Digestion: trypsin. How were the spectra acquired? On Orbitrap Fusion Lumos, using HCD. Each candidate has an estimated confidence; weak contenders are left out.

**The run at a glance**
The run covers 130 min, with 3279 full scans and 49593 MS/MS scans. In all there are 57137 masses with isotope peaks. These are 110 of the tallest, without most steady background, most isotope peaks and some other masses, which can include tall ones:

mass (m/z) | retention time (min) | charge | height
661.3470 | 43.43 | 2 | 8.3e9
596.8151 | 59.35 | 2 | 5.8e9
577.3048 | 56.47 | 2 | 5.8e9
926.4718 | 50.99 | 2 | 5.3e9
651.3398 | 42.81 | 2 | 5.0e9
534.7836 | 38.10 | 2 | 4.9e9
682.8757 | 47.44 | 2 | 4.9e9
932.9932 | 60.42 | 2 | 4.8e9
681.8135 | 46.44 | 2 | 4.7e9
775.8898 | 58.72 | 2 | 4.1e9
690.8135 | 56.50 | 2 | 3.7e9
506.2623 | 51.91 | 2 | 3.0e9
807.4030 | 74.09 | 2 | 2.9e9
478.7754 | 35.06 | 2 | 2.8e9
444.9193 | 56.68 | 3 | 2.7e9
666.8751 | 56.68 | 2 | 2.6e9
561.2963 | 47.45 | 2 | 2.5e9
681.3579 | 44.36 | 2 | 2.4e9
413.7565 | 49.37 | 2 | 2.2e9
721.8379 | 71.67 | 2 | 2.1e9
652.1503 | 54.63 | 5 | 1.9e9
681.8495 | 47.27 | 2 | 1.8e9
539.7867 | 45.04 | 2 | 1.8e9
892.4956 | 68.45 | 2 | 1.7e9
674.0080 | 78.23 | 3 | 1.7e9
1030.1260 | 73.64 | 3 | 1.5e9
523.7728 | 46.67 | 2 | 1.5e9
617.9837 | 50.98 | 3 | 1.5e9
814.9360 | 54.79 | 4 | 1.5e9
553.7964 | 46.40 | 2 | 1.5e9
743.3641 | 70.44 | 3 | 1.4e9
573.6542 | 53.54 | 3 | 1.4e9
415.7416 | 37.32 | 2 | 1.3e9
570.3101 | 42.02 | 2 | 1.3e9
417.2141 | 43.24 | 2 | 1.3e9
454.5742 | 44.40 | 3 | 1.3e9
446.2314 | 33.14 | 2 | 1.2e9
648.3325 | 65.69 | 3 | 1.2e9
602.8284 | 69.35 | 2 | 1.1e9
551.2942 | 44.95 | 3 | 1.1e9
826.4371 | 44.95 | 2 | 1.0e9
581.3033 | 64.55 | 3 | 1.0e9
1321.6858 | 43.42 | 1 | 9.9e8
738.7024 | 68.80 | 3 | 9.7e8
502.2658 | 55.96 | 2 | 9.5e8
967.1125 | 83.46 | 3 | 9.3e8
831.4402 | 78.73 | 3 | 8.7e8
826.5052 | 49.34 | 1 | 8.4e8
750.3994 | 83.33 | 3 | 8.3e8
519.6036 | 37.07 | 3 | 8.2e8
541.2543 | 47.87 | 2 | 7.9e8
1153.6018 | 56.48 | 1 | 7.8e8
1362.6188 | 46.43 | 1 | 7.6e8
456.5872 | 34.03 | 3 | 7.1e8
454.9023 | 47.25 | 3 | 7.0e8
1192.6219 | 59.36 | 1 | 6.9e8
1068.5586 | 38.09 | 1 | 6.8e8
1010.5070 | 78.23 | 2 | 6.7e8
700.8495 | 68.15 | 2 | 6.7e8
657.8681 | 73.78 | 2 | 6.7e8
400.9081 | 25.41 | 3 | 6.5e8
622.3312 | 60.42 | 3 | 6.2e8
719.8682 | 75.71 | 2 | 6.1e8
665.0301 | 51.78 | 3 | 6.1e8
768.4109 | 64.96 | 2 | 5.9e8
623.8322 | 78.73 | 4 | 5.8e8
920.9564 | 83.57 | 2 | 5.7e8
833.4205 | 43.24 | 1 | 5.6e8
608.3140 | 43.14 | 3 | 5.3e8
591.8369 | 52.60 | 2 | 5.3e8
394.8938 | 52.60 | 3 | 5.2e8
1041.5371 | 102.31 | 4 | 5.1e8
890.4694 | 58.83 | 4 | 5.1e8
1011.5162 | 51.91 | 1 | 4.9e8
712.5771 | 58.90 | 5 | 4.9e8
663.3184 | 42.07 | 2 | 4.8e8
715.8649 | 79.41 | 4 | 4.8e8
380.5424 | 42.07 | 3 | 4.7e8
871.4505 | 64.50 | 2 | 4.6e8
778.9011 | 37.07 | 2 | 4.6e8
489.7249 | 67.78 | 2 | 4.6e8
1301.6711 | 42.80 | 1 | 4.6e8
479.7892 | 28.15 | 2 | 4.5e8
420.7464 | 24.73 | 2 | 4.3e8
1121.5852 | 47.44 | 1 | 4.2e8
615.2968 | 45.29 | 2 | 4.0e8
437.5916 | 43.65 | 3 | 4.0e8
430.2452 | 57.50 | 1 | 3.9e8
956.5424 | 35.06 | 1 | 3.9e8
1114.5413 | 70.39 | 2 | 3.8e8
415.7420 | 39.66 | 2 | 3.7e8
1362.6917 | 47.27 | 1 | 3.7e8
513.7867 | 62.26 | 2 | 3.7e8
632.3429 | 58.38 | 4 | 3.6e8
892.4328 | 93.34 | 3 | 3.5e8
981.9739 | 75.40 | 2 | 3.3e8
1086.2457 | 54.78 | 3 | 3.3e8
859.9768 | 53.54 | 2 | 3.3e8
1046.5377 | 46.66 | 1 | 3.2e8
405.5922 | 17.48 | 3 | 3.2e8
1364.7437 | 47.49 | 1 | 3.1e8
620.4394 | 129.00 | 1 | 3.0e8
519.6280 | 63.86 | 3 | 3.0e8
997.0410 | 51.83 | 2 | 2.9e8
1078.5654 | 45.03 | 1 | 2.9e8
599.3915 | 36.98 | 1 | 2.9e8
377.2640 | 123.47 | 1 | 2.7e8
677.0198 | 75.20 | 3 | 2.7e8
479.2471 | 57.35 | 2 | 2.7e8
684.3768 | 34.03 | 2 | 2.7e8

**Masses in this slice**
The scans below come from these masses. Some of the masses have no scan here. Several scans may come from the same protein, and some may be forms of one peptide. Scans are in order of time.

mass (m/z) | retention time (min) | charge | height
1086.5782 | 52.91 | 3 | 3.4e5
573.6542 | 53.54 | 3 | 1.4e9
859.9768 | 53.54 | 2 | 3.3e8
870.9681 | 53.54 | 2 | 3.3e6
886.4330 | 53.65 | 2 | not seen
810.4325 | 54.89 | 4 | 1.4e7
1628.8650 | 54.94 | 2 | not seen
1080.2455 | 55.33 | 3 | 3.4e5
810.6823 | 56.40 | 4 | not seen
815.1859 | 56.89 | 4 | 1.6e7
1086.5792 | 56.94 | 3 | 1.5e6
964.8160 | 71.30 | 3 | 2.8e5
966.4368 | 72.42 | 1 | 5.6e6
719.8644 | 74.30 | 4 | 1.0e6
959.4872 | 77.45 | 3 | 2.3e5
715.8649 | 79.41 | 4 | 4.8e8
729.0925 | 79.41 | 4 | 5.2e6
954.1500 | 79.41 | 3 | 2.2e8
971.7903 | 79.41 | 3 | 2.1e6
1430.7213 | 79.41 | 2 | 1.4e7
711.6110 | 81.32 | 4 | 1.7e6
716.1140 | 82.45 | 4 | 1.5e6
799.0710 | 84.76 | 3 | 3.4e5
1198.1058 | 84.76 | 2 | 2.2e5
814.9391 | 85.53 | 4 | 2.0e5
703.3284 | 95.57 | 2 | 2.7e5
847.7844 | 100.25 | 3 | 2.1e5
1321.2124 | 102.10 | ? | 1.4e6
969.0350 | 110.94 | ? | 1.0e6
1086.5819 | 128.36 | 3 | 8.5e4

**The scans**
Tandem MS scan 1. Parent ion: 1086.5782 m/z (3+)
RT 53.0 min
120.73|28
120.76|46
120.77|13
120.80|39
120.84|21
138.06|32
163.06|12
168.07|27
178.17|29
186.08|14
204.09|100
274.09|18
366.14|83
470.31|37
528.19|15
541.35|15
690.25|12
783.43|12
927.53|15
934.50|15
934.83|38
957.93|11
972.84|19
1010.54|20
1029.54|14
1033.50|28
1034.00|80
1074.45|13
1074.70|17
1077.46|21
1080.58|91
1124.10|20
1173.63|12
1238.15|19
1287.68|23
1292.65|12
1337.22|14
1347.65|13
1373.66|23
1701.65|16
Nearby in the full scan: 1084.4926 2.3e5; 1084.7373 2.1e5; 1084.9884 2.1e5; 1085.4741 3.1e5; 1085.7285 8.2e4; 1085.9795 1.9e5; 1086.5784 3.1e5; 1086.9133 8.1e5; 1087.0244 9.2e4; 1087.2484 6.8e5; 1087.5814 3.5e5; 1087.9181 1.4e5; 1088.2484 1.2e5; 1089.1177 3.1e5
Ion assignments:
m/z 927.53: y8
m/z 1124.10: y22(2+)
m/z 1173.63: y23(2+) +V
m/z 1238.15: y24(2+) +E
m/z 1287.68: y25(2+) +V
m/z 1337.22: y26(2+) +V
m/z 972.84: y28(3+) +N(deam)Q
m/z 1010.54: y29(3+) +I
m/z 783.43: b7
m/z 1080.58: precursor-18(3+)
Top hit: EVIN(deam)QVVEVGAPVTHKGDESGLAPTTEVKPR (0.35); or EVINQ(deam)VVEVGAPVTHKGDESGLAPTTEVKPR (0.20); or something unlisted (0.45)
These differ only in where the modification sits.

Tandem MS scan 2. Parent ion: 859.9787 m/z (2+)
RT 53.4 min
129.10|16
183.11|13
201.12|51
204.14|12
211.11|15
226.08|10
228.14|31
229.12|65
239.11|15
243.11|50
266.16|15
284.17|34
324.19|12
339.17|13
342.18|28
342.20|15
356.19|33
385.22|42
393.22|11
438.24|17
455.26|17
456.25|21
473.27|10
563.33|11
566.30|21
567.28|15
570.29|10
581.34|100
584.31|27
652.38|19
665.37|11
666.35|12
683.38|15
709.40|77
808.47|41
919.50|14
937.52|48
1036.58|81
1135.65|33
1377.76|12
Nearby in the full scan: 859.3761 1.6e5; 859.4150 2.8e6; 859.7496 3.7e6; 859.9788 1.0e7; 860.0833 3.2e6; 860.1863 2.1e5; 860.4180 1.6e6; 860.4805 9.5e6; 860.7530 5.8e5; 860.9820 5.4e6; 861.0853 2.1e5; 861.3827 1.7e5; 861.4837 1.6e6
Ion assignments:
m/z 284.17: y2 +HK
m/z 385.22: y3 +T
m/z 581.34: y5 +PV
m/z 652.38: y6 +A
m/z 709.40: y7 +G
m/z 808.47: y8 +V
m/z 937.52: y9 +E
m/z 1036.58: y10 +V
m/z 1135.65: y11 +V
m/z 1377.76: y13 +NQ
m/z 229.12: b2 +EV
m/z 342.20: b3 +I
m/z 456.25: b4 +N
m/z 584.31: b5 +Q
m/z 683.38: b6 +V
m/z 129.10: y1-18
m/z 266.16: y2-18
m/z 563.33: y5-18
m/z 919.50: y9-18
m/z 211.11: b2-18
m/z 324.19: b3-18
m/z 438.24: b4-18
m/z 566.30: b5-18
m/z 567.28: b5-17
m/z 665.37: b6-18
m/z 666.35: b6-17
m/z 201.12: a2
m/z 228.14: int(IN)
m/z 239.11: int(TH)
m/z 243.11: int(NQ)
m/z 342.18: int(NQV)
m/z 356.19: int(INQ)
m/z 455.26: int(VINQ)
Top hit: EVINQVVEVGAPVTHK (0.99)

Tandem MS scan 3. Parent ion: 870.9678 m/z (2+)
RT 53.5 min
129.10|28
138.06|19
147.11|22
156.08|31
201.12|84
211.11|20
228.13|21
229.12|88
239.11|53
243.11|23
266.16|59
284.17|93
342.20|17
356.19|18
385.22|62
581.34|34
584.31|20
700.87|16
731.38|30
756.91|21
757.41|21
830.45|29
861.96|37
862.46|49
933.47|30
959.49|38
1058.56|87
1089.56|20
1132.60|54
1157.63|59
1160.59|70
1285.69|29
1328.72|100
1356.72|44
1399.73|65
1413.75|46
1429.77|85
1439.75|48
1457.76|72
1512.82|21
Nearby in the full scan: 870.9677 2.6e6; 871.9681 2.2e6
Compared with scan 2, the neutral mass is about 21.98 Da heavier. Recurring here: that scan's b2, b3, b5, y2, y3 and y5. Moved by the same mass: that scan's y9 to 959.49, y10 to 1058.56, y11 to 1157.63, y13 to 1399.73.
Ion assignments:
m/z 147.11: y1 +K
m/z 284.17: y2 +H
m/z 385.22: y3 +T
m/z 581.34: y5 +PV
m/z 959.49: y9
m/z 1058.56: y10 +V
m/z 1157.63: y11 +V
m/z 1285.69: y12 +Q
m/z 1399.73: y13 +N
m/z 1512.82: y14 +I
m/z 756.91: y14(2+)
m/z 229.12: b2 +EV
m/z 342.20: b3 +I
m/z 584.31: b5 +NQ
m/z 933.47: b8 +VVE(na)
m/z 1089.56: b10 +VG
m/z 1160.59: b11 +A
m/z 1356.72: b13 +PV
m/z 1457.76: b14 +T
m/z 129.10: y1-18
m/z 266.16: y2-18
m/z 211.11: b2-18
m/z 1439.75: b14-18
m/z 201.12: a2
m/z 1132.60: a11
m/z 1328.72: a13
m/z 1429.77: a14
m/z 861.96: precursor-18(2+)
m/z 862.46: precursor-17(2+)
m/z 228.13: int(IN)
m/z 239.11: int(TH)
m/z 243.11: int(NQ)
m/z 356.19: int(INQ)
m/z 757.41: y14(2+) 13C
Top hit: EVINQVVEVGAPVTHK, carrying a sodium ion in place of a proton (+21.982 Da) at an undetermined site (0.90)

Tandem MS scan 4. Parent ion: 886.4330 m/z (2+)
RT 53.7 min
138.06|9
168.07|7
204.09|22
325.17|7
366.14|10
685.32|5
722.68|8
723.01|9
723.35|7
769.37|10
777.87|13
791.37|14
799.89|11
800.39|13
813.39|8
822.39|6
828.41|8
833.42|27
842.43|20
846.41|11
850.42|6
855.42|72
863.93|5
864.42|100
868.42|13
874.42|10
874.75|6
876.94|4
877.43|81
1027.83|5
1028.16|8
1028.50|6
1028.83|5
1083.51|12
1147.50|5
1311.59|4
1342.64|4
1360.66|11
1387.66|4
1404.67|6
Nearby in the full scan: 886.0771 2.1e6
Ion assignments: none made
Top hit: unidentified

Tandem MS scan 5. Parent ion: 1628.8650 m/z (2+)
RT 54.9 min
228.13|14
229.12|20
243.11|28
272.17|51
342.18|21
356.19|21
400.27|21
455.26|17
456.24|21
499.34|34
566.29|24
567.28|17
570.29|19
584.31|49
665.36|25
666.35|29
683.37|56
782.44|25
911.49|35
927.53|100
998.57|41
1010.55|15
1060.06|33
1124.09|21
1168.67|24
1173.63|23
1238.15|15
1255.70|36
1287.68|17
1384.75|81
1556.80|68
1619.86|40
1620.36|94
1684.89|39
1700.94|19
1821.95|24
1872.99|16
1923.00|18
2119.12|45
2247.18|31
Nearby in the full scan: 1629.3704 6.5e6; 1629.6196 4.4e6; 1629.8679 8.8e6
Relative to scan 2, this peptide measures about 1537.77 Da heavier. Recurring here: that scan's b2, b4, b5 and b6. Moved by the same mass: scan 2's y2 to 1821.95 (y17 here), y3 to 1923.00 (y18 here), y5 to 2119.12 (y20 here), y7 to 2247.18 (y22 here).
Ion assignments:
m/z 272.17: y2 +PR
m/z 400.27: y3 +K
m/z 499.34: y4 +V
m/z 927.53: y8
m/z 998.57: y9 +A
m/z 1168.67: y11 +GL
m/z 1255.70: y12 +S
m/z 1384.75: y13 +E
m/z 1556.80: y15 +GD
m/z 1684.89: y16 +K
m/z 1821.95: y17 +H
m/z 1923.00: y18 +T
m/z 2119.12: y20 +PV
m/z 1060.06: y20(2+)
m/z 2247.18: y22 +GA
m/z 1124.09: y22(2+)
m/z 1173.63: y23(2+) +V
m/z 1238.15: y24(2+) +E
m/z 1287.68: y25(2+) +V
m/z 229.12: b2 +EV
m/z 456.24: b4 +IN
m/z 584.31: b5 +Q
m/z 683.37: b6 +V
m/z 782.44: b7 +V
m/z 911.49: b8 +E
m/z 1010.55: b9 +V
m/z 1700.94: b16
m/z 1872.99: b18 +GD
m/z 566.29: b5-18
m/z 567.28: b5-17
m/z 665.36: b6-18
m/z 666.35: b6-17
m/z 1619.86: precursor-18(2+)
m/z 1620.36: precursor-17(2+)
m/z 228.13: int(IN)
m/z 243.11: int(NQ)
m/z 342.18: int(NQV)
m/z 356.19: int(INQ)
m/z 455.26: int(VINQ)
Top hit: EVINQVVEVGAPVTHKGDESGLAPTTEVKPR (0.99)

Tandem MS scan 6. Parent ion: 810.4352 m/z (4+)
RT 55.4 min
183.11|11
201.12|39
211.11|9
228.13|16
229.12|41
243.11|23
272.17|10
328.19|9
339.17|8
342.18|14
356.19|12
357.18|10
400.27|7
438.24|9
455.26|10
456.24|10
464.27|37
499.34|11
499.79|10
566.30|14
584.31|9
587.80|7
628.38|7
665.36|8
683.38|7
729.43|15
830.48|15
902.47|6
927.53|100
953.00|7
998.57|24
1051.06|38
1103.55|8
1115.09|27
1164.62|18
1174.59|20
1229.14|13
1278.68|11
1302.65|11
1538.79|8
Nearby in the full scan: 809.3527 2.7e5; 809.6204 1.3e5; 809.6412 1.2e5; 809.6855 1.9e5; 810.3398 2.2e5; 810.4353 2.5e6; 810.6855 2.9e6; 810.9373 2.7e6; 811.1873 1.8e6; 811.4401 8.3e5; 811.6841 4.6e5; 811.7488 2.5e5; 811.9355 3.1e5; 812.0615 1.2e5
Relative to scan 5, the neutral mass is about 18.00 Da lighter. Recurring here: that scan's b4, b5, b6, y2, y3, y4, y8 and y9. Shifted by that mass, divided by the ion's charge: that scan's y15 to 1538.79, y20(2+) to 1051.06, y22(2+) to 1115.09, y23(2+) to 1164.62, y24(2+) to 1229.14.
Ion assignments:
m/z 272.17: y2 +PR
m/z 400.27: y3 +K
m/z 499.34: y4 +V
m/z 628.38: y5 +E
m/z 729.43: y6 +T
m/z 830.48: y7 +T
m/z 927.53: y8 +P
m/z 464.27: y8(2+)
m/z 998.57: y9 +A
m/z 499.79: y9(2+)
m/z 1538.79: y15
m/z 902.47: y17(2+) +HK
m/z 953.00: y18(2+) +T
m/z 1051.06: y20(2+) +PV
m/z 1115.09: y22(2+) +GA
m/z 1164.62: y23(2+) +V
m/z 1229.14: y24(2+) +E
m/z 1278.68: y25(2+) +V
m/z 229.12: b2 +EV
m/z 456.24: b4 +IN
m/z 584.31: b5 +Q
m/z 683.38: b6 +V
m/z 455.26: y8-18(2+)
m/z 211.11: b2-18
m/z 438.24: b4-18
m/z 566.30: b5-18
m/z 665.36: b6-18
m/z 201.12: a2
m/z 228.13: int(IN)
m/z 243.11: int(NQ)
m/z 328.19: int(VVE)
m/z 342.18: int(NQV)
m/z 356.19: int(INQ)
m/z 357.18: int(EVGA)
Top hit: EVINQVVEVGAPVTHKGD(-h2o)ESGLAPTTEVKPR (0.55); or EVINQVVEVGAPVTHKGDES(-h2o)GLAPTTEVKPR (0.15); or EVINQVVEVGAPVTHKGDE(-h2o)SGLAPTTEVKPR (0.10); or something unlisted (0.20)
These differ only in where the modification sits.

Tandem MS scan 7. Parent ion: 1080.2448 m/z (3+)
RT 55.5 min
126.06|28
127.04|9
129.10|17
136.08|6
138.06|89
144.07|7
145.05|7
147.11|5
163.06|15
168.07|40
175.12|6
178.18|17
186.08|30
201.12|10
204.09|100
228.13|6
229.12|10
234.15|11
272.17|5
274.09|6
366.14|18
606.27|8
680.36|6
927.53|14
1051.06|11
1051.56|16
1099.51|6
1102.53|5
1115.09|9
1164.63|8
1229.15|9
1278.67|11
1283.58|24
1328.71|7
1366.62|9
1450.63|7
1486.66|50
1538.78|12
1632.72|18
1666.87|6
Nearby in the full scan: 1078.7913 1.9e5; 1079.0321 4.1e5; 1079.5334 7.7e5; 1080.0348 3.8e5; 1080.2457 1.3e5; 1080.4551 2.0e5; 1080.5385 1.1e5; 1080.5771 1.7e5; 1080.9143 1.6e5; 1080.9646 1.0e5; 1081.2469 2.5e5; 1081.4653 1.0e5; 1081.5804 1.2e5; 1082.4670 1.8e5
Ion assignments:
m/z 175.12: y1 +R
m/z 272.17: y2 +P
m/z 927.53: y8
m/z 1538.78: y15
m/z 1666.87: y16 +K
m/z 1051.06: y20(2+)
m/z 1115.09: y22(2+) +GA
m/z 1164.63: y23(2+) +V
m/z 1229.15: y24(2+) +E
m/z 1278.67: y25(2+) +V
m/z 229.12: b2 +EV
m/z 201.12: a2
m/z 1051.56: y20(2+) 13C
Top hit: EVINQVVEVGAPVTHKGD(-h2o)ESGLAPTTEVKPR (0.25); or EVINQVVEVGAPVTHKGDES(-h2o)GLAPTTEVKPR (0.05); or EVINQVVEVGAPVTHKGDE(-h2o)SGLAPTTEVKPR (0.05); or something unlisted (0.65)
These differ only in where the modification sits.

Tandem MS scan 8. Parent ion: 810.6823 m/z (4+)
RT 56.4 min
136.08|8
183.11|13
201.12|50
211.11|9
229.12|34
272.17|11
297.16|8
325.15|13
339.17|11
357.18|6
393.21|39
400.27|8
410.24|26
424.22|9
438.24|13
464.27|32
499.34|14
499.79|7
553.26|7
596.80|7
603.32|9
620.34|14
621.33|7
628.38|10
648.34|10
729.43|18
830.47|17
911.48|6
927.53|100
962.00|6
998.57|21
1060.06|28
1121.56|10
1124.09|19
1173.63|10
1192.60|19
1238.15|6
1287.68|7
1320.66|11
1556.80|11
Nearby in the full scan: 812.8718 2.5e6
Relative to scan 5, the neutral mass is about 17.02 Da lighter. Shared peaks include that scan's y8, y9, y15, y20(2+), y22(2+), y23(2+), y24(2+) and y25(2+).
Ion assignments:
m/z 272.17: y2 +PR
m/z 400.27: y3 +K
m/z 499.34: y4 +V
m/z 628.38: y5 +E
m/z 729.43: y6 +T
m/z 830.47: y7 +T
m/z 927.53: y8 +P
m/z 464.27: y8(2+)
m/z 998.57: y9 +A
m/z 499.79: y9(2+)
m/z 1556.80: y15
m/z 911.48: y17(2+) +HK
m/z 962.00: y18(2+) +T
m/z 1060.06: y20(2+) +PV
m/z 1124.09: y22(2+) +GA
m/z 1173.63: y23(2+) +V
m/z 1238.15: y24(2+) +E
m/z 1287.68: y25(2+) +V
m/z 229.12: b2 +EV
m/z 211.11: b2-18
m/z 438.24: b4-18
m/z 648.34: b6-18
m/z 201.12: a2
m/z 325.15: int(NQ(-nh3)V)
m/z 339.17: int(INQ(-nh3))
m/z 357.18: int(EVGA)
m/z 424.22: int(NQ(-nh3)VV)
Top hit: EVINQ(-nh3)VVEVGAPVTHKGDESGLAPTTEVKPR (0.65); or EVIN(-nh3)QVVEVGAPVTHKGDESGLAPTTEVKPR (0.10); or something unlisted (0.25)
These differ only in where the modification sits.

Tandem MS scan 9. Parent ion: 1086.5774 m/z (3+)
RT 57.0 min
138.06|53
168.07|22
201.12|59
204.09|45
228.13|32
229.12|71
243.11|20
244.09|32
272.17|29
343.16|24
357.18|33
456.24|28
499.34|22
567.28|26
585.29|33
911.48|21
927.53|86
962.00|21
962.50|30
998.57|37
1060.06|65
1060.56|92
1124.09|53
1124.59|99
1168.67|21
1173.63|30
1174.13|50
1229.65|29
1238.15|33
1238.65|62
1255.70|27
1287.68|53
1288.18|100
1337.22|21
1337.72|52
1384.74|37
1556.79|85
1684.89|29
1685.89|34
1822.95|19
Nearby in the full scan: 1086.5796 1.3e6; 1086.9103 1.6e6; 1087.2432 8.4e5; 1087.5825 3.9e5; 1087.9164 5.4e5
Compared with scan 5, the neutral mass is about 0.99 Da heavier. The peaks in common include that scan's y13, y15, y16, y20(2+), y22(2+), y23(2+), y24(2+) and y25(2+). Shifted by that mass: scan 5's b5 to 585.29.
Ion assignments:
m/z 272.17: y2 +PR
m/z 499.34: y4 +VK
m/z 927.53: y8
m/z 998.57: y9 +A
m/z 1168.67: y11 +GL
m/z 1255.70: y12 +S
m/z 1384.74: y13 +E
m/z 1556.79: y15 +GD
m/z 1684.89: y16 +K
m/z 911.48: y17(2+) +H
m/z 962.00: y18(2+) +T
m/z 1060.06: y20(2+) +PV
m/z 1124.09: y22(2+) +GA
m/z 1173.63: y23(2+) +V
m/z 1238.15: y24(2+) +E
m/z 1287.68: y25(2+) +V
m/z 1337.22: y26(2+) +V
m/z 229.12: b2 +EV
m/z 456.24: b4 +IN
m/z 585.29: b5 +Q(deam)
m/z 1229.65: y24-17(2+)
m/z 567.28: b5-18
m/z 201.12: a2
m/z 228.13: int(IN)
m/z 244.09: int(NQ(deam))
m/z 343.16: int(NQ(deam)V)
m/z 357.18: int(INQ(deam))
m/z 962.50: y18(2+) 13C
m/z 1060.56: y20(2+) 13C
m/z 1124.59: y22(2+) 13C
m/z 1174.13: y23(2+) 13C
m/z 1238.65: y24(2+) 13C
m/z 1288.18: y25(2+) 13C
m/z 1337.72: y26(2+) 13C
m/z 1685.89: y16 13C
Top hit: EVINQ(deam)VVEVGAPVTHKGDESGLAPTTEVKPR (0.85); or EVIN(deam)QVVEVGAPVTHKGDESGLAPTTEVKPR (0.15)
These differ only in where the modification sits.

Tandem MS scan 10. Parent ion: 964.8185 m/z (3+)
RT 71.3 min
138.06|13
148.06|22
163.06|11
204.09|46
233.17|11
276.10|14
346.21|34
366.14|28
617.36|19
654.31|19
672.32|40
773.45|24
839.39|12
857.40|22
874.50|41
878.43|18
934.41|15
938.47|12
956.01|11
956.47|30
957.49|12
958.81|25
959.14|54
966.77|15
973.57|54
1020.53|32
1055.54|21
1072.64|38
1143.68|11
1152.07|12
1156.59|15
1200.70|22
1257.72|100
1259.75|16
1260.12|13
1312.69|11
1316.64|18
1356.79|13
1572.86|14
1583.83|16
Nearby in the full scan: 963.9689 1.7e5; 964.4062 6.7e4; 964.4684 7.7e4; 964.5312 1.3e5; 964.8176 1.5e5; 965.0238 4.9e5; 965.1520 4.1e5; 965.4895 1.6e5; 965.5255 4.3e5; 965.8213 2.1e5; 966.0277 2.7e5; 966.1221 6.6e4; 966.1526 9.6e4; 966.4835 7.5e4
Ion assignments: none made
Top hit: not identified

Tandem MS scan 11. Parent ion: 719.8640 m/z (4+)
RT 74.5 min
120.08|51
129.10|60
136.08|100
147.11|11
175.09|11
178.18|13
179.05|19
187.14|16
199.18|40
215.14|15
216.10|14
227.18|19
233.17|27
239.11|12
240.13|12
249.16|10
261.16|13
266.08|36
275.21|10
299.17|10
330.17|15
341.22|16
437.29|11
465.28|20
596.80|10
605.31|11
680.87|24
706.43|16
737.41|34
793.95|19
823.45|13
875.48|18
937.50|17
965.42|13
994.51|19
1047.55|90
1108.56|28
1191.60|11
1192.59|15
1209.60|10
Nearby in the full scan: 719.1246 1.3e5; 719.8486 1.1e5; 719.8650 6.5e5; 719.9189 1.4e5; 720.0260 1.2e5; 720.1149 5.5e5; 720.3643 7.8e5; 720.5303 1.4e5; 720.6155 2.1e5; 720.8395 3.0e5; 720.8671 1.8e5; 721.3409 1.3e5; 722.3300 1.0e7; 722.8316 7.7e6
Ion assignments:
m/z 147.11: y1 +K
m/z 275.21: y2 +K
m/z 706.43: y7
m/z 1047.55: y10 +PED
m/z 680.87: y13(2+) +GQK
m/z 737.41: y14(2+) +L
m/z 793.95: y15(2+) +I
m/z 875.48: y16(2+) +Y
m/z 261.16: b2 +FL
m/z 129.10: y1-18
m/z 1192.59: y21-17(2+)
m/z 233.17: a2
m/z 199.18: int(IL-28)
m/z 216.10: int(NT)
m/z 227.18: int(IL)
m/z 299.17: int(LGQ)
m/z 120.08: Imm-F
m/z 136.08: Imm-Y
Top hit: FLNTNGDW(ox)YYILGQKPEDGGGFLKK (0.35); or something unlisted (0.65)

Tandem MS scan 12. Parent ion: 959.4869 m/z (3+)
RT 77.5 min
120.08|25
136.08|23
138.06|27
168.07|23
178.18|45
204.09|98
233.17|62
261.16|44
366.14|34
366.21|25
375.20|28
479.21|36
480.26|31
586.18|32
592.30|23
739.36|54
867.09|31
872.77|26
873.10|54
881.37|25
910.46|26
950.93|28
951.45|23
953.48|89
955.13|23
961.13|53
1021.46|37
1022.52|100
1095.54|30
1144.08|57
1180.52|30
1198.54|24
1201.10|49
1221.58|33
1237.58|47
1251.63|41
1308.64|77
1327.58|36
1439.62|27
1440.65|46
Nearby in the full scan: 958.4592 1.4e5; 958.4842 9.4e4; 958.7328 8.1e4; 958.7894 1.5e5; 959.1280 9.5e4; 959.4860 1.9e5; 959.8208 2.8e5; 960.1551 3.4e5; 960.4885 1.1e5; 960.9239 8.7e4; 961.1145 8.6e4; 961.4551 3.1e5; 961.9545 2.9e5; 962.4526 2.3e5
Ion assignments: none made
Top hit: no peptide assigned

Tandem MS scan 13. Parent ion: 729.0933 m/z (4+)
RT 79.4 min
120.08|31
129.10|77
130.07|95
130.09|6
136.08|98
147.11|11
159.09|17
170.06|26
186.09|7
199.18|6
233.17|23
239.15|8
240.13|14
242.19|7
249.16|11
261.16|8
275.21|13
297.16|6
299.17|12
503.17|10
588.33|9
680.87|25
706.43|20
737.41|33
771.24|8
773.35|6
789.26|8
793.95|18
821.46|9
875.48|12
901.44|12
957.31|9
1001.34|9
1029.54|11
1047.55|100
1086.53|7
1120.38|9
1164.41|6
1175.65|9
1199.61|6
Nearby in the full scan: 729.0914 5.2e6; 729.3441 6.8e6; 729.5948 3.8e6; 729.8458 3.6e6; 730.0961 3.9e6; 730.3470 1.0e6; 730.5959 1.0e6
Ion assignments:
m/z 147.11: y1 +K
m/z 275.21: y2 +K
m/z 706.43: y7
m/z 821.46: y8 +D
m/z 1047.55: y10 +PE
m/z 1175.65: y11 +K
m/z 588.33: y11(2+)
m/z 680.87: y13(2+) +GQ
m/z 737.41: y14(2+) +L
m/z 793.95: y15(2+) +I
m/z 875.48: y16(2+) +Y
m/z 261.16: b2 +FL
m/z 1001.34: b8
m/z 1164.41: b9 +Y
m/z 129.10: y1-18
m/z 130.09: y1-17
m/z 1029.54: y10-18
m/z 233.17: a2
m/z 186.09: int(GQ)
m/z 242.19: int(LK)
m/z 299.17: int(LGQ)
m/z 120.08: Imm-F
m/z 136.08: Imm-Y
m/z 159.09: Imm-W
Top hit: FLNTNGDWYYILGQKPEDGGGFLKK with an iron(III) ion in place of three protons (+52.911 Da); the site is not settled (0.90)

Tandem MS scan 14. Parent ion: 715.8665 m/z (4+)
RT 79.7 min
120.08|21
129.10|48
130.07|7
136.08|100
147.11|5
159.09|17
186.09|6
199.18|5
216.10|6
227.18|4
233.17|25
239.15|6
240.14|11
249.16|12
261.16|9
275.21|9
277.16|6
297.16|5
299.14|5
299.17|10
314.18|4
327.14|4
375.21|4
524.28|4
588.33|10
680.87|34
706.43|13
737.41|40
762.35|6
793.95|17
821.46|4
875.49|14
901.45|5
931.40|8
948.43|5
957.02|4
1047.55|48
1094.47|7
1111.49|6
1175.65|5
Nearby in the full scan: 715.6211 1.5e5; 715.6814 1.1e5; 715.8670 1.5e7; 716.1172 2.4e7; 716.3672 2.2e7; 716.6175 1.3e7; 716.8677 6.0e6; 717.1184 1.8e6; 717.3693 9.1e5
Relative to scan 13, this peptide measures about 52.91 Da lighter. Shared peaks include that scan's y8, y10, y11, y11(2+), y13(2+), y14(2+), y15(2+) and y16(2+). Shifted by that mass: that scan's b8 to 948.43, b9 to 1111.49.
Ion assignments:
m/z 147.11: y1 +K
m/z 275.21: y2 +K
m/z 706.43: y7
m/z 821.46: y8 +D
m/z 1047.55: y10 +PE
m/z 524.28: y10(2+)
m/z 1175.65: y11 +K
m/z 588.33: y11(2+)
m/z 680.87: y13(2+) +GQ
m/z 737.41: y14(2+) +L
m/z 793.95: y15(2+) +I
m/z 875.49: y16(2+) +Y
m/z 957.02: y17(2+) +Y
m/z 261.16: b2 +FL
m/z 375.21: b3 +N
m/z 762.35: b7
m/z 948.43: b8 +W
m/z 1111.49: b9 +Y
m/z 129.10: y1-18
m/z 931.40: b8-17
m/z 1094.47: b9-17
m/z 233.17: a2
m/z 186.09: int(GQ)
m/z 199.18: int(IL-28)
m/z 216.10: int(NT)
m/z 227.18: int(IL)
m/z 249.16: int(YI-28)
m/z 277.16: int(YI)
m/z 299.14: int(YY-28)
m/z 299.17: int(LGQ)
m/z 314.18: int(GQK)
m/z 327.14: int(YY)
m/z 120.08: Imm-F
m/z 136.08: Imm-Y
m/z 159.09: Imm-W
Top hit: FLNTNGDWYYILGQKPEDGGGFLKK (0.99)

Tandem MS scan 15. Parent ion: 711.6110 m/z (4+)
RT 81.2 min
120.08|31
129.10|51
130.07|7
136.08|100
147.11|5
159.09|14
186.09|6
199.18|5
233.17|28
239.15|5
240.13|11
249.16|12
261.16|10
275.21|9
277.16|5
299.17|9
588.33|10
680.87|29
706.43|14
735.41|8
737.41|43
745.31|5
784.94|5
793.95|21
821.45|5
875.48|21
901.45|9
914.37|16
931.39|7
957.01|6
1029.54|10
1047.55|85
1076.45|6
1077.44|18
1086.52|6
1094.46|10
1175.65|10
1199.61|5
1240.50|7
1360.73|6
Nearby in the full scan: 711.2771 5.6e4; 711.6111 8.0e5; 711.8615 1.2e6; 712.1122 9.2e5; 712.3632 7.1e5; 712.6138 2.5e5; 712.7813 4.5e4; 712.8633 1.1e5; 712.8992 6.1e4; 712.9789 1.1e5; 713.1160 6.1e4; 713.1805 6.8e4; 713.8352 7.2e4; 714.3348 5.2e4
Ion assignments:
m/z 147.11: y1 +K
m/z 275.21: y2 +K
m/z 706.43: y7
m/z 821.45: y8 +D
m/z 1047.55: y10 +PE
m/z 1175.65: y11 +K
m/z 588.33: y11(2+)
m/z 1360.73: y13 +GQ
m/z 680.87: y13(2+)
m/z 737.41: y14(2+) +L
m/z 793.95: y15(2+) +I
m/z 875.48: y16(2+) +Y
m/z 957.01: y17(2+) +Y
m/z 261.16: b2 +FL
m/z 745.31: b7
m/z 931.39: b8 +W
m/z 1094.46: b9 +Y
m/z 129.10: y1-18
m/z 1029.54: y10-18
m/z 784.94: y15-18(2+)
m/z 914.37: b8-17
m/z 1076.45: b9-18
m/z 1077.44: b9-17
m/z 1240.50: b10-17
m/z 233.17: a2
m/z 186.09: int(GQ)
m/z 249.16: int(YI-28)
m/z 277.16: int(YI)
m/z 299.17: int(LGQ)
m/z 120.08: Imm-F
m/z 136.08: Imm-Y
m/z 159.09: Imm-W
Top hit: FLNTN(-nh3)GDWYYILGQKPEDGGGFLKK (0.35); or FLN(-nh3)TNGDWYYILGQKPEDGGGFLKK (0.35); or something unlisted (0.30)
These differ only in where the modification sits.

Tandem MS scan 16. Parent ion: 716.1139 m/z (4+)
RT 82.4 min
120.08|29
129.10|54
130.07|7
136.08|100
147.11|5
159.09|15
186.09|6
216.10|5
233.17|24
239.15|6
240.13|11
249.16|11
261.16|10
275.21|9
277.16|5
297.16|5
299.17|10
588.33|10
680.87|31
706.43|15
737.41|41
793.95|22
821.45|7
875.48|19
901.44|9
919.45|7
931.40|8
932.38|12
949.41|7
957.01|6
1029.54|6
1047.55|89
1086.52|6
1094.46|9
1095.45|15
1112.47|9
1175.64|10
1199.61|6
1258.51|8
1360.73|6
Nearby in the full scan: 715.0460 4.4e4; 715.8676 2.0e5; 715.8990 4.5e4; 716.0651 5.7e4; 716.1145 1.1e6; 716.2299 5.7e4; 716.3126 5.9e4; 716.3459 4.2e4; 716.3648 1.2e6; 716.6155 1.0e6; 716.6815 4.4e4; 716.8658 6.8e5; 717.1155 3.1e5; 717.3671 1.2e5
Against scan 14, the neutral mass is about 0.99 Da heavier. Recurring here: scan 14's y10, y11, y11(2+), y13(2+), y14(2+), y15(2+), y16(2+) and y17(2+). Moved by the same mass: that scan's b8 to 949.41, b9 to 1112.47.
Ion assignments:
m/z 147.11: y1 +K
m/z 275.21: y2 +K
m/z 706.43: y7
m/z 821.45: y8 +D
m/z 1047.55: y10 +PE
m/z 1175.64: y11 +K
m/z 588.33: y11(2+)
m/z 1360.73: y13 +GQ
m/z 680.87: y13(2+)
m/z 737.41: y14(2+) +L
m/z 793.95: y15(2+) +I
m/z 875.48: y16(2+) +Y
m/z 957.01: y17(2+) +Y
m/z 261.16: b2 +FL
m/z 949.41: b8
m/z 1112.47: b9 +Y
m/z 129.10: y1-18
m/z 1029.54: y10-18
m/z 931.40: b8-18
m/z 932.38: b8-17
m/z 1094.46: b9-18
m/z 1095.45: b9-17
m/z 1258.51: b10-17
m/z 233.17: a2
m/z 186.09: int(GQ)
m/z 216.10: int(NT)
m/z 249.16: int(YI-28)
m/z 277.16: int(YI)
m/z 299.17: int(LGQ)
m/z 120.08: Imm-F
m/z 136.08: Imm-Y
m/z 159.09: Imm-W
Top hit: FLNTN(deam)GDWYYILGQKPEDGGGFLKK (0.80); or FLN(deam)TNGDWYYILGQKPEDGGGFLKK (0.15)
These differ only in where the modification sits.

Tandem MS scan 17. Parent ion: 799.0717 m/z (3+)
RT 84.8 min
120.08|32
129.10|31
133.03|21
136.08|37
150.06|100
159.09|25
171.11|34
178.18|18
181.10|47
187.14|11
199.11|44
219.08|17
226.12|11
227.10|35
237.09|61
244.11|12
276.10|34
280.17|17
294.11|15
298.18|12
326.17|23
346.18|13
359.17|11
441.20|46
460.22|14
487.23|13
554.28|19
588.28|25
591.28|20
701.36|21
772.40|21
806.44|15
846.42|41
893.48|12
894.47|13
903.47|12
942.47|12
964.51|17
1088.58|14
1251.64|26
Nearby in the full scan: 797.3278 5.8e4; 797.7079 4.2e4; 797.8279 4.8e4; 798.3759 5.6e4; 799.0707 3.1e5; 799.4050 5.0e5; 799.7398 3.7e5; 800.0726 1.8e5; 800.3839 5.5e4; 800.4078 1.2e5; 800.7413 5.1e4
Ion assignments:
m/z 150.06: y1 +M
m/z 237.09: y2 +S
m/z 294.11: y3 +G
m/z 591.28: y6 +PTV
m/z 199.11: b2 +TP
m/z 346.18: b3 +F
m/z 460.22: b4 +N
m/z 588.28: b5 +Q
m/z 701.36: b6 +L
m/z 772.40: b7 +A
m/z 1088.58: b10 +STK
m/z 1251.64: b11 +Y
m/z 846.42: b15(2+)
m/z 219.08: y2-18
m/z 276.10: y3-18
m/z 181.10: b2-18
m/z 942.47: b9-18
m/z 171.11: a2
m/z 227.10: int(PE)
m/z 280.17: int(PTV-18)
m/z 298.18: int(PTV)
m/z 326.17: int(PEV)
m/z 359.17: int(PFN)
m/z 441.20: int(PEVD)
m/z 487.23: int(PFNQ)
m/z 554.28: int(PEVDL)
m/z 120.08: Imm-F
m/z 136.08: Imm-Y
Top hit: TPFNQLASTKYPEVDLPTVGSM (0.99)

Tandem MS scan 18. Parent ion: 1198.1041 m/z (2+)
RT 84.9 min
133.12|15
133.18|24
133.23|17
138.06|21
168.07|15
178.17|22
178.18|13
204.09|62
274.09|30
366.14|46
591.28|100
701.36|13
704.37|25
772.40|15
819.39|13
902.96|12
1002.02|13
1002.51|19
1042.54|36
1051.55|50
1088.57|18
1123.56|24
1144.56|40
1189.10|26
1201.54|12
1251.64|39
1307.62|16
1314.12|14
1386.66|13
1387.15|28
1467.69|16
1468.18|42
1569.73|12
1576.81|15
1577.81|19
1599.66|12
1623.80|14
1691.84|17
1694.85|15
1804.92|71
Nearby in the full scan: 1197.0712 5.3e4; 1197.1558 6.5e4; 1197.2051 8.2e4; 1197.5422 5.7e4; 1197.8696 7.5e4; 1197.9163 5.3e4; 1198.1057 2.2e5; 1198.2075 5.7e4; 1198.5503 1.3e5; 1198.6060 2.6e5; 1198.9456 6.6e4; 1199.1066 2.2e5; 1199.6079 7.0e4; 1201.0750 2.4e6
The same neutral mass as scan 17, at another charge and at about the same time. Recurring here: that scan's b6, b7, b10, b11 and y6.
Ion assignments:
m/z 591.28: y6
m/z 704.37: y7 +L
m/z 819.39: y8 +D
m/z 1144.56: y11 +PEV
m/z 1307.62: y12 +Y
m/z 1623.80: y15 +STK
m/z 1694.85: y16 +A
m/z 701.36: b6
m/z 772.40: b7 +A
m/z 1088.57: b10 +STK
m/z 1251.64: b11 +Y
m/z 1576.81: b14 +PEV
m/z 1691.84: b15 +D
m/z 1804.92: b16 +L
m/z 902.96: b16(2+)
m/z 1002.02: b18(2+) +PT
m/z 1051.55: b19(2+) +V
m/z 1042.54: b19-18(2+)
m/z 1189.10: precursor-18(2+)
m/z 1002.51: b18(2+) 13C
m/z 1577.81: b14 13C
Top hit: TPFNQLASTKYPEVDLPTVGSM (0.90)

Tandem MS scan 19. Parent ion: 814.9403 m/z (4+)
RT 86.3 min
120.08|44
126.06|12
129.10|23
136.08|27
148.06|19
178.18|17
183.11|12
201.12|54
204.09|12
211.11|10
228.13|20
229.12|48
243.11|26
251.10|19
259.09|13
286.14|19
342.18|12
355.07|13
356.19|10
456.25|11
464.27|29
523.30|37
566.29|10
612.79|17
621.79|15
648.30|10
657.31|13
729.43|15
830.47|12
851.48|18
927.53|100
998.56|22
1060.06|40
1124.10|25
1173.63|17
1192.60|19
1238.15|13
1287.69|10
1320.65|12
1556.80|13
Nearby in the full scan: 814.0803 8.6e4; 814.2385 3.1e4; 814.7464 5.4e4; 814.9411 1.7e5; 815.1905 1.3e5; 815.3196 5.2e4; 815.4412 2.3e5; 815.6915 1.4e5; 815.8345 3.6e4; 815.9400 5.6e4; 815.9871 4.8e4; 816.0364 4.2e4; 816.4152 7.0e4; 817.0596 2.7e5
Same neutral mass as scan 5, at another charge, but 31 min later. Recurring here: that scan's y8, y9, y15, y20(2+), y22(2+), y23(2+), y24(2+) and y25(2+).
Ion assignments:
m/z 729.43: y6
m/z 830.47: y7 +T
m/z 927.53: y8 +P
m/z 464.27: y8(2+)
m/z 998.56: y9 +A
m/z 1556.80: y15
m/z 1060.06: y20(2+)
m/z 1124.10: y22(2+) +GA
m/z 1173.63: y23(2+) +V
m/z 1238.15: y24(2+) +E
m/z 1287.69: y25(2+) +V
m/z 229.12: b2 +EV
m/z 456.25: b4 +IN
m/z 211.11: b2-18
m/z 566.29: b5-18
m/z 201.12: a2
m/z 228.13: int(IN)
m/z 243.11: int(NQ)
m/z 286.14: int(EVG)
m/z 342.18: int(NQV)
m/z 356.19: int(INQ)
Top hit: EVINQVVEVGAPVTHKGDESGLAPTTEVKPR (0.90)

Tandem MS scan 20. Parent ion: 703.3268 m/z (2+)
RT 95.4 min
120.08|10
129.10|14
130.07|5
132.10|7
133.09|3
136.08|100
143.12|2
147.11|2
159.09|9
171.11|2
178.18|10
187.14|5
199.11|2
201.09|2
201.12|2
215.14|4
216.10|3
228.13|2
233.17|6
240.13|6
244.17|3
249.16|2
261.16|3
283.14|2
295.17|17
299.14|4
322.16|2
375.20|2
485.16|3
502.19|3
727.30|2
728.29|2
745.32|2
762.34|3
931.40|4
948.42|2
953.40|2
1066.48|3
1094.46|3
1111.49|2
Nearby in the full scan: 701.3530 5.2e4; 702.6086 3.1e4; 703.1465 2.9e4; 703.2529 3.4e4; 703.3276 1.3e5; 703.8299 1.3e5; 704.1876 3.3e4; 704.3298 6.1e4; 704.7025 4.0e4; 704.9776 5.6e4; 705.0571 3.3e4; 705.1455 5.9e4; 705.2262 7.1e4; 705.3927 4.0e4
Against scan 14, the neutral mass is about 1454.80 Da lighter. Shared peaks include that scan's b2, b3, b7, b8 and b9.
Ion assignments:
m/z 132.10: y1 +I
m/z 295.17: y2 +Y
m/z 261.16: b2 +FL
m/z 375.20: b3 +N
m/z 762.34: b7
m/z 948.42: b8 +W
m/z 1111.49: b9 +Y
m/z 745.32: b7-17
m/z 931.40: b8-17
m/z 1094.46: b9-17
m/z 233.17: a2
m/z 216.10: int(NT)
m/z 228.13: int(LN)
m/z 120.08: Imm-F
m/z 136.08: Imm-Y
m/z 159.09: Imm-W
Top hit: FLNTNGDWYYI (0.99)

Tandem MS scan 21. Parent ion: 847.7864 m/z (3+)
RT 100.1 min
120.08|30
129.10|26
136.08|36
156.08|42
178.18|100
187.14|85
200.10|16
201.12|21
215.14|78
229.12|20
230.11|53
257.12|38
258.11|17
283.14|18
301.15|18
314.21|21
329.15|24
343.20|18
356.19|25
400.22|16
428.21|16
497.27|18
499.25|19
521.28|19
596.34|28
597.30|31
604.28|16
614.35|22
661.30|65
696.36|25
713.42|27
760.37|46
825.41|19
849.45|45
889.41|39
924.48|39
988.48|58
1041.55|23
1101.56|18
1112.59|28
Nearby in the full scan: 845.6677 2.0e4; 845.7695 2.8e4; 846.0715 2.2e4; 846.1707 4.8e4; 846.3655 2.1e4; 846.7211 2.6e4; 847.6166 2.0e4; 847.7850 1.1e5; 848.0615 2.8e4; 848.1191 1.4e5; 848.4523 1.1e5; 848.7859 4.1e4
Ion assignments:
m/z 156.08: y1 +H
m/z 257.12: y2 +T
m/z 356.19: y3 +V
m/z 604.28: y5 +TM(ox)
m/z 661.30: y6 +G
m/z 760.37: y7 +V
m/z 889.41: y8 +E
m/z 988.48: y9 +V
m/z 1101.56: y10 +I
m/z 215.14: b2 +TL
m/z 314.21: b3 +V
m/z 614.35: b6 +NSV
m/z 713.42: b7 +V
m/z 1041.55: b10 +AQE
m/z 1112.59: b11 +A
m/z 597.30: y6-64
m/z 825.41: y8-64
m/z 924.48: y9-64
m/z 497.27: b5-18
m/z 596.34: b6-18
m/z 187.14: a2
m/z 200.10: int(AQ)
m/z 201.12: int(VT)
m/z 229.12: int(VE)
m/z 230.11: int(TQ)
m/z 258.11: int(QE)
m/z 283.14: int(VNS-18)
m/z 301.15: int(VNS)
m/z 329.15: int(AQE)
m/z 343.20: int(TQI)
m/z 400.22: int(VNSV)
m/z 428.21: int(VAQE)
Top hit: TLVNSVVAQEAVTQIVEVGTM(ox)VTH (0.99)

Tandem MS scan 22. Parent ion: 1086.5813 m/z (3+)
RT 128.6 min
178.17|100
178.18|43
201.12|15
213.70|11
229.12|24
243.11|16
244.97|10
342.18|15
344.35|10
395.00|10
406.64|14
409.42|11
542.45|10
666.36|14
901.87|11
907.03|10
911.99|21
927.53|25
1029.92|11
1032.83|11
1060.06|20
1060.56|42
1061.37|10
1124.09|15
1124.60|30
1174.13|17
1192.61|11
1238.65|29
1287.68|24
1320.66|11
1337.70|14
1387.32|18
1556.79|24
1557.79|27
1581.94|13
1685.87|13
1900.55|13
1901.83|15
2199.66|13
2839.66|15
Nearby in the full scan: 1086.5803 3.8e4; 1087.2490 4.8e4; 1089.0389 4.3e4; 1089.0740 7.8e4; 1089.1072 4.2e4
Ion assignments: none made
Top hit: no reliable match

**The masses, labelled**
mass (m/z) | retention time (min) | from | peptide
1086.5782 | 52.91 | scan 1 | EVIN(deam)QVVEVGAPVTHKGDESGLAPTTEVKPR (only a guess)
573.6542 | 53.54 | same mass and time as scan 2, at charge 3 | EVINQVVEVGAPVTHK
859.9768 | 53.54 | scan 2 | EVINQVVEVGAPVTHK
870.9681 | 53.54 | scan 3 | EVINQVVEVGAPVTHK and a sodium ion in place of a proton (+21.982 Da), position not fixed by the fragments
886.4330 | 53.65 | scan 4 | no label
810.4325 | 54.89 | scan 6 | EVINQVVEVGAPVTHKGD(-h2o)ESGLAPTTEVKPR (site uncertain)
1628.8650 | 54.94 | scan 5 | EVINQVVEVGAPVTHKGDESGLAPTTEVKPR
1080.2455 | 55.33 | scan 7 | EVINQVVEVGAPVTHKGD(-h2o)ESGLAPTTEVKPR (only a guess)
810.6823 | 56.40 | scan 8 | EVINQ(-nh3)VVEVGAPVTHKGDESGLAPTTEVKPR (uncertain)
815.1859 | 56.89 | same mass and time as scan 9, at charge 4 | EVINQ(deam)VVEVGAPVTHKGDESGLAPTTEVKPR (site uncertain)
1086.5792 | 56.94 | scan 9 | EVINQ(deam)VVEVGAPVTHKGDESGLAPTTEVKPR (site uncertain)
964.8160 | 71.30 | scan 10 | no label
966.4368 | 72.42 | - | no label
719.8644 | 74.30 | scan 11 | FLNTNGDW(ox)YYILGQKPEDGGGFLKK (only a guess)
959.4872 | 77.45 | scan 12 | no label
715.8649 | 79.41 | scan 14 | FLNTNGDWYYILGQKPEDGGGFLKK
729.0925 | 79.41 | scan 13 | FLNTNGDWYYILGQKPEDGGGFLKK plus an iron(III) ion in place of three protons (+52.911 Da), site not determined
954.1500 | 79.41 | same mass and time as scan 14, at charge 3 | FLNTNGDWYYILGQKPEDGGGFLKK
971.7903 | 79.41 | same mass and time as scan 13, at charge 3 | FLNTNGDWYYILGQKPEDGGGFLKK, carrying an iron(III) ion in place of three protons (+52.911 Da) at an undetermined site
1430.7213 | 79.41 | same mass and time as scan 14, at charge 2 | FLNTNGDWYYILGQKPEDGGGFLKK
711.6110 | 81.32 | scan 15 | FLNTN(-nh3)GDWYYILGQKPEDGGGFLKK (only a guess)
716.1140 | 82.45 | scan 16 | FLNTN(deam)GDWYYILGQKPEDGGGFLKK (site uncertain)
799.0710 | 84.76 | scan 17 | TPFNQLASTKYPEVDLPTVGSM
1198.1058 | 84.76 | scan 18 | TPFNQLASTKYPEVDLPTVGSM
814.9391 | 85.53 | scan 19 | EVINQVVEVGAPVTHKGDESGLAPTTEVKPR
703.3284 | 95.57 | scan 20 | FLNTNGDWYYI
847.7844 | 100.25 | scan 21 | TLVNSVVAQEAVTQIVEVGTM(ox)VTH
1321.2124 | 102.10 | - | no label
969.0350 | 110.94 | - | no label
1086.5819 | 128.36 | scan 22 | no label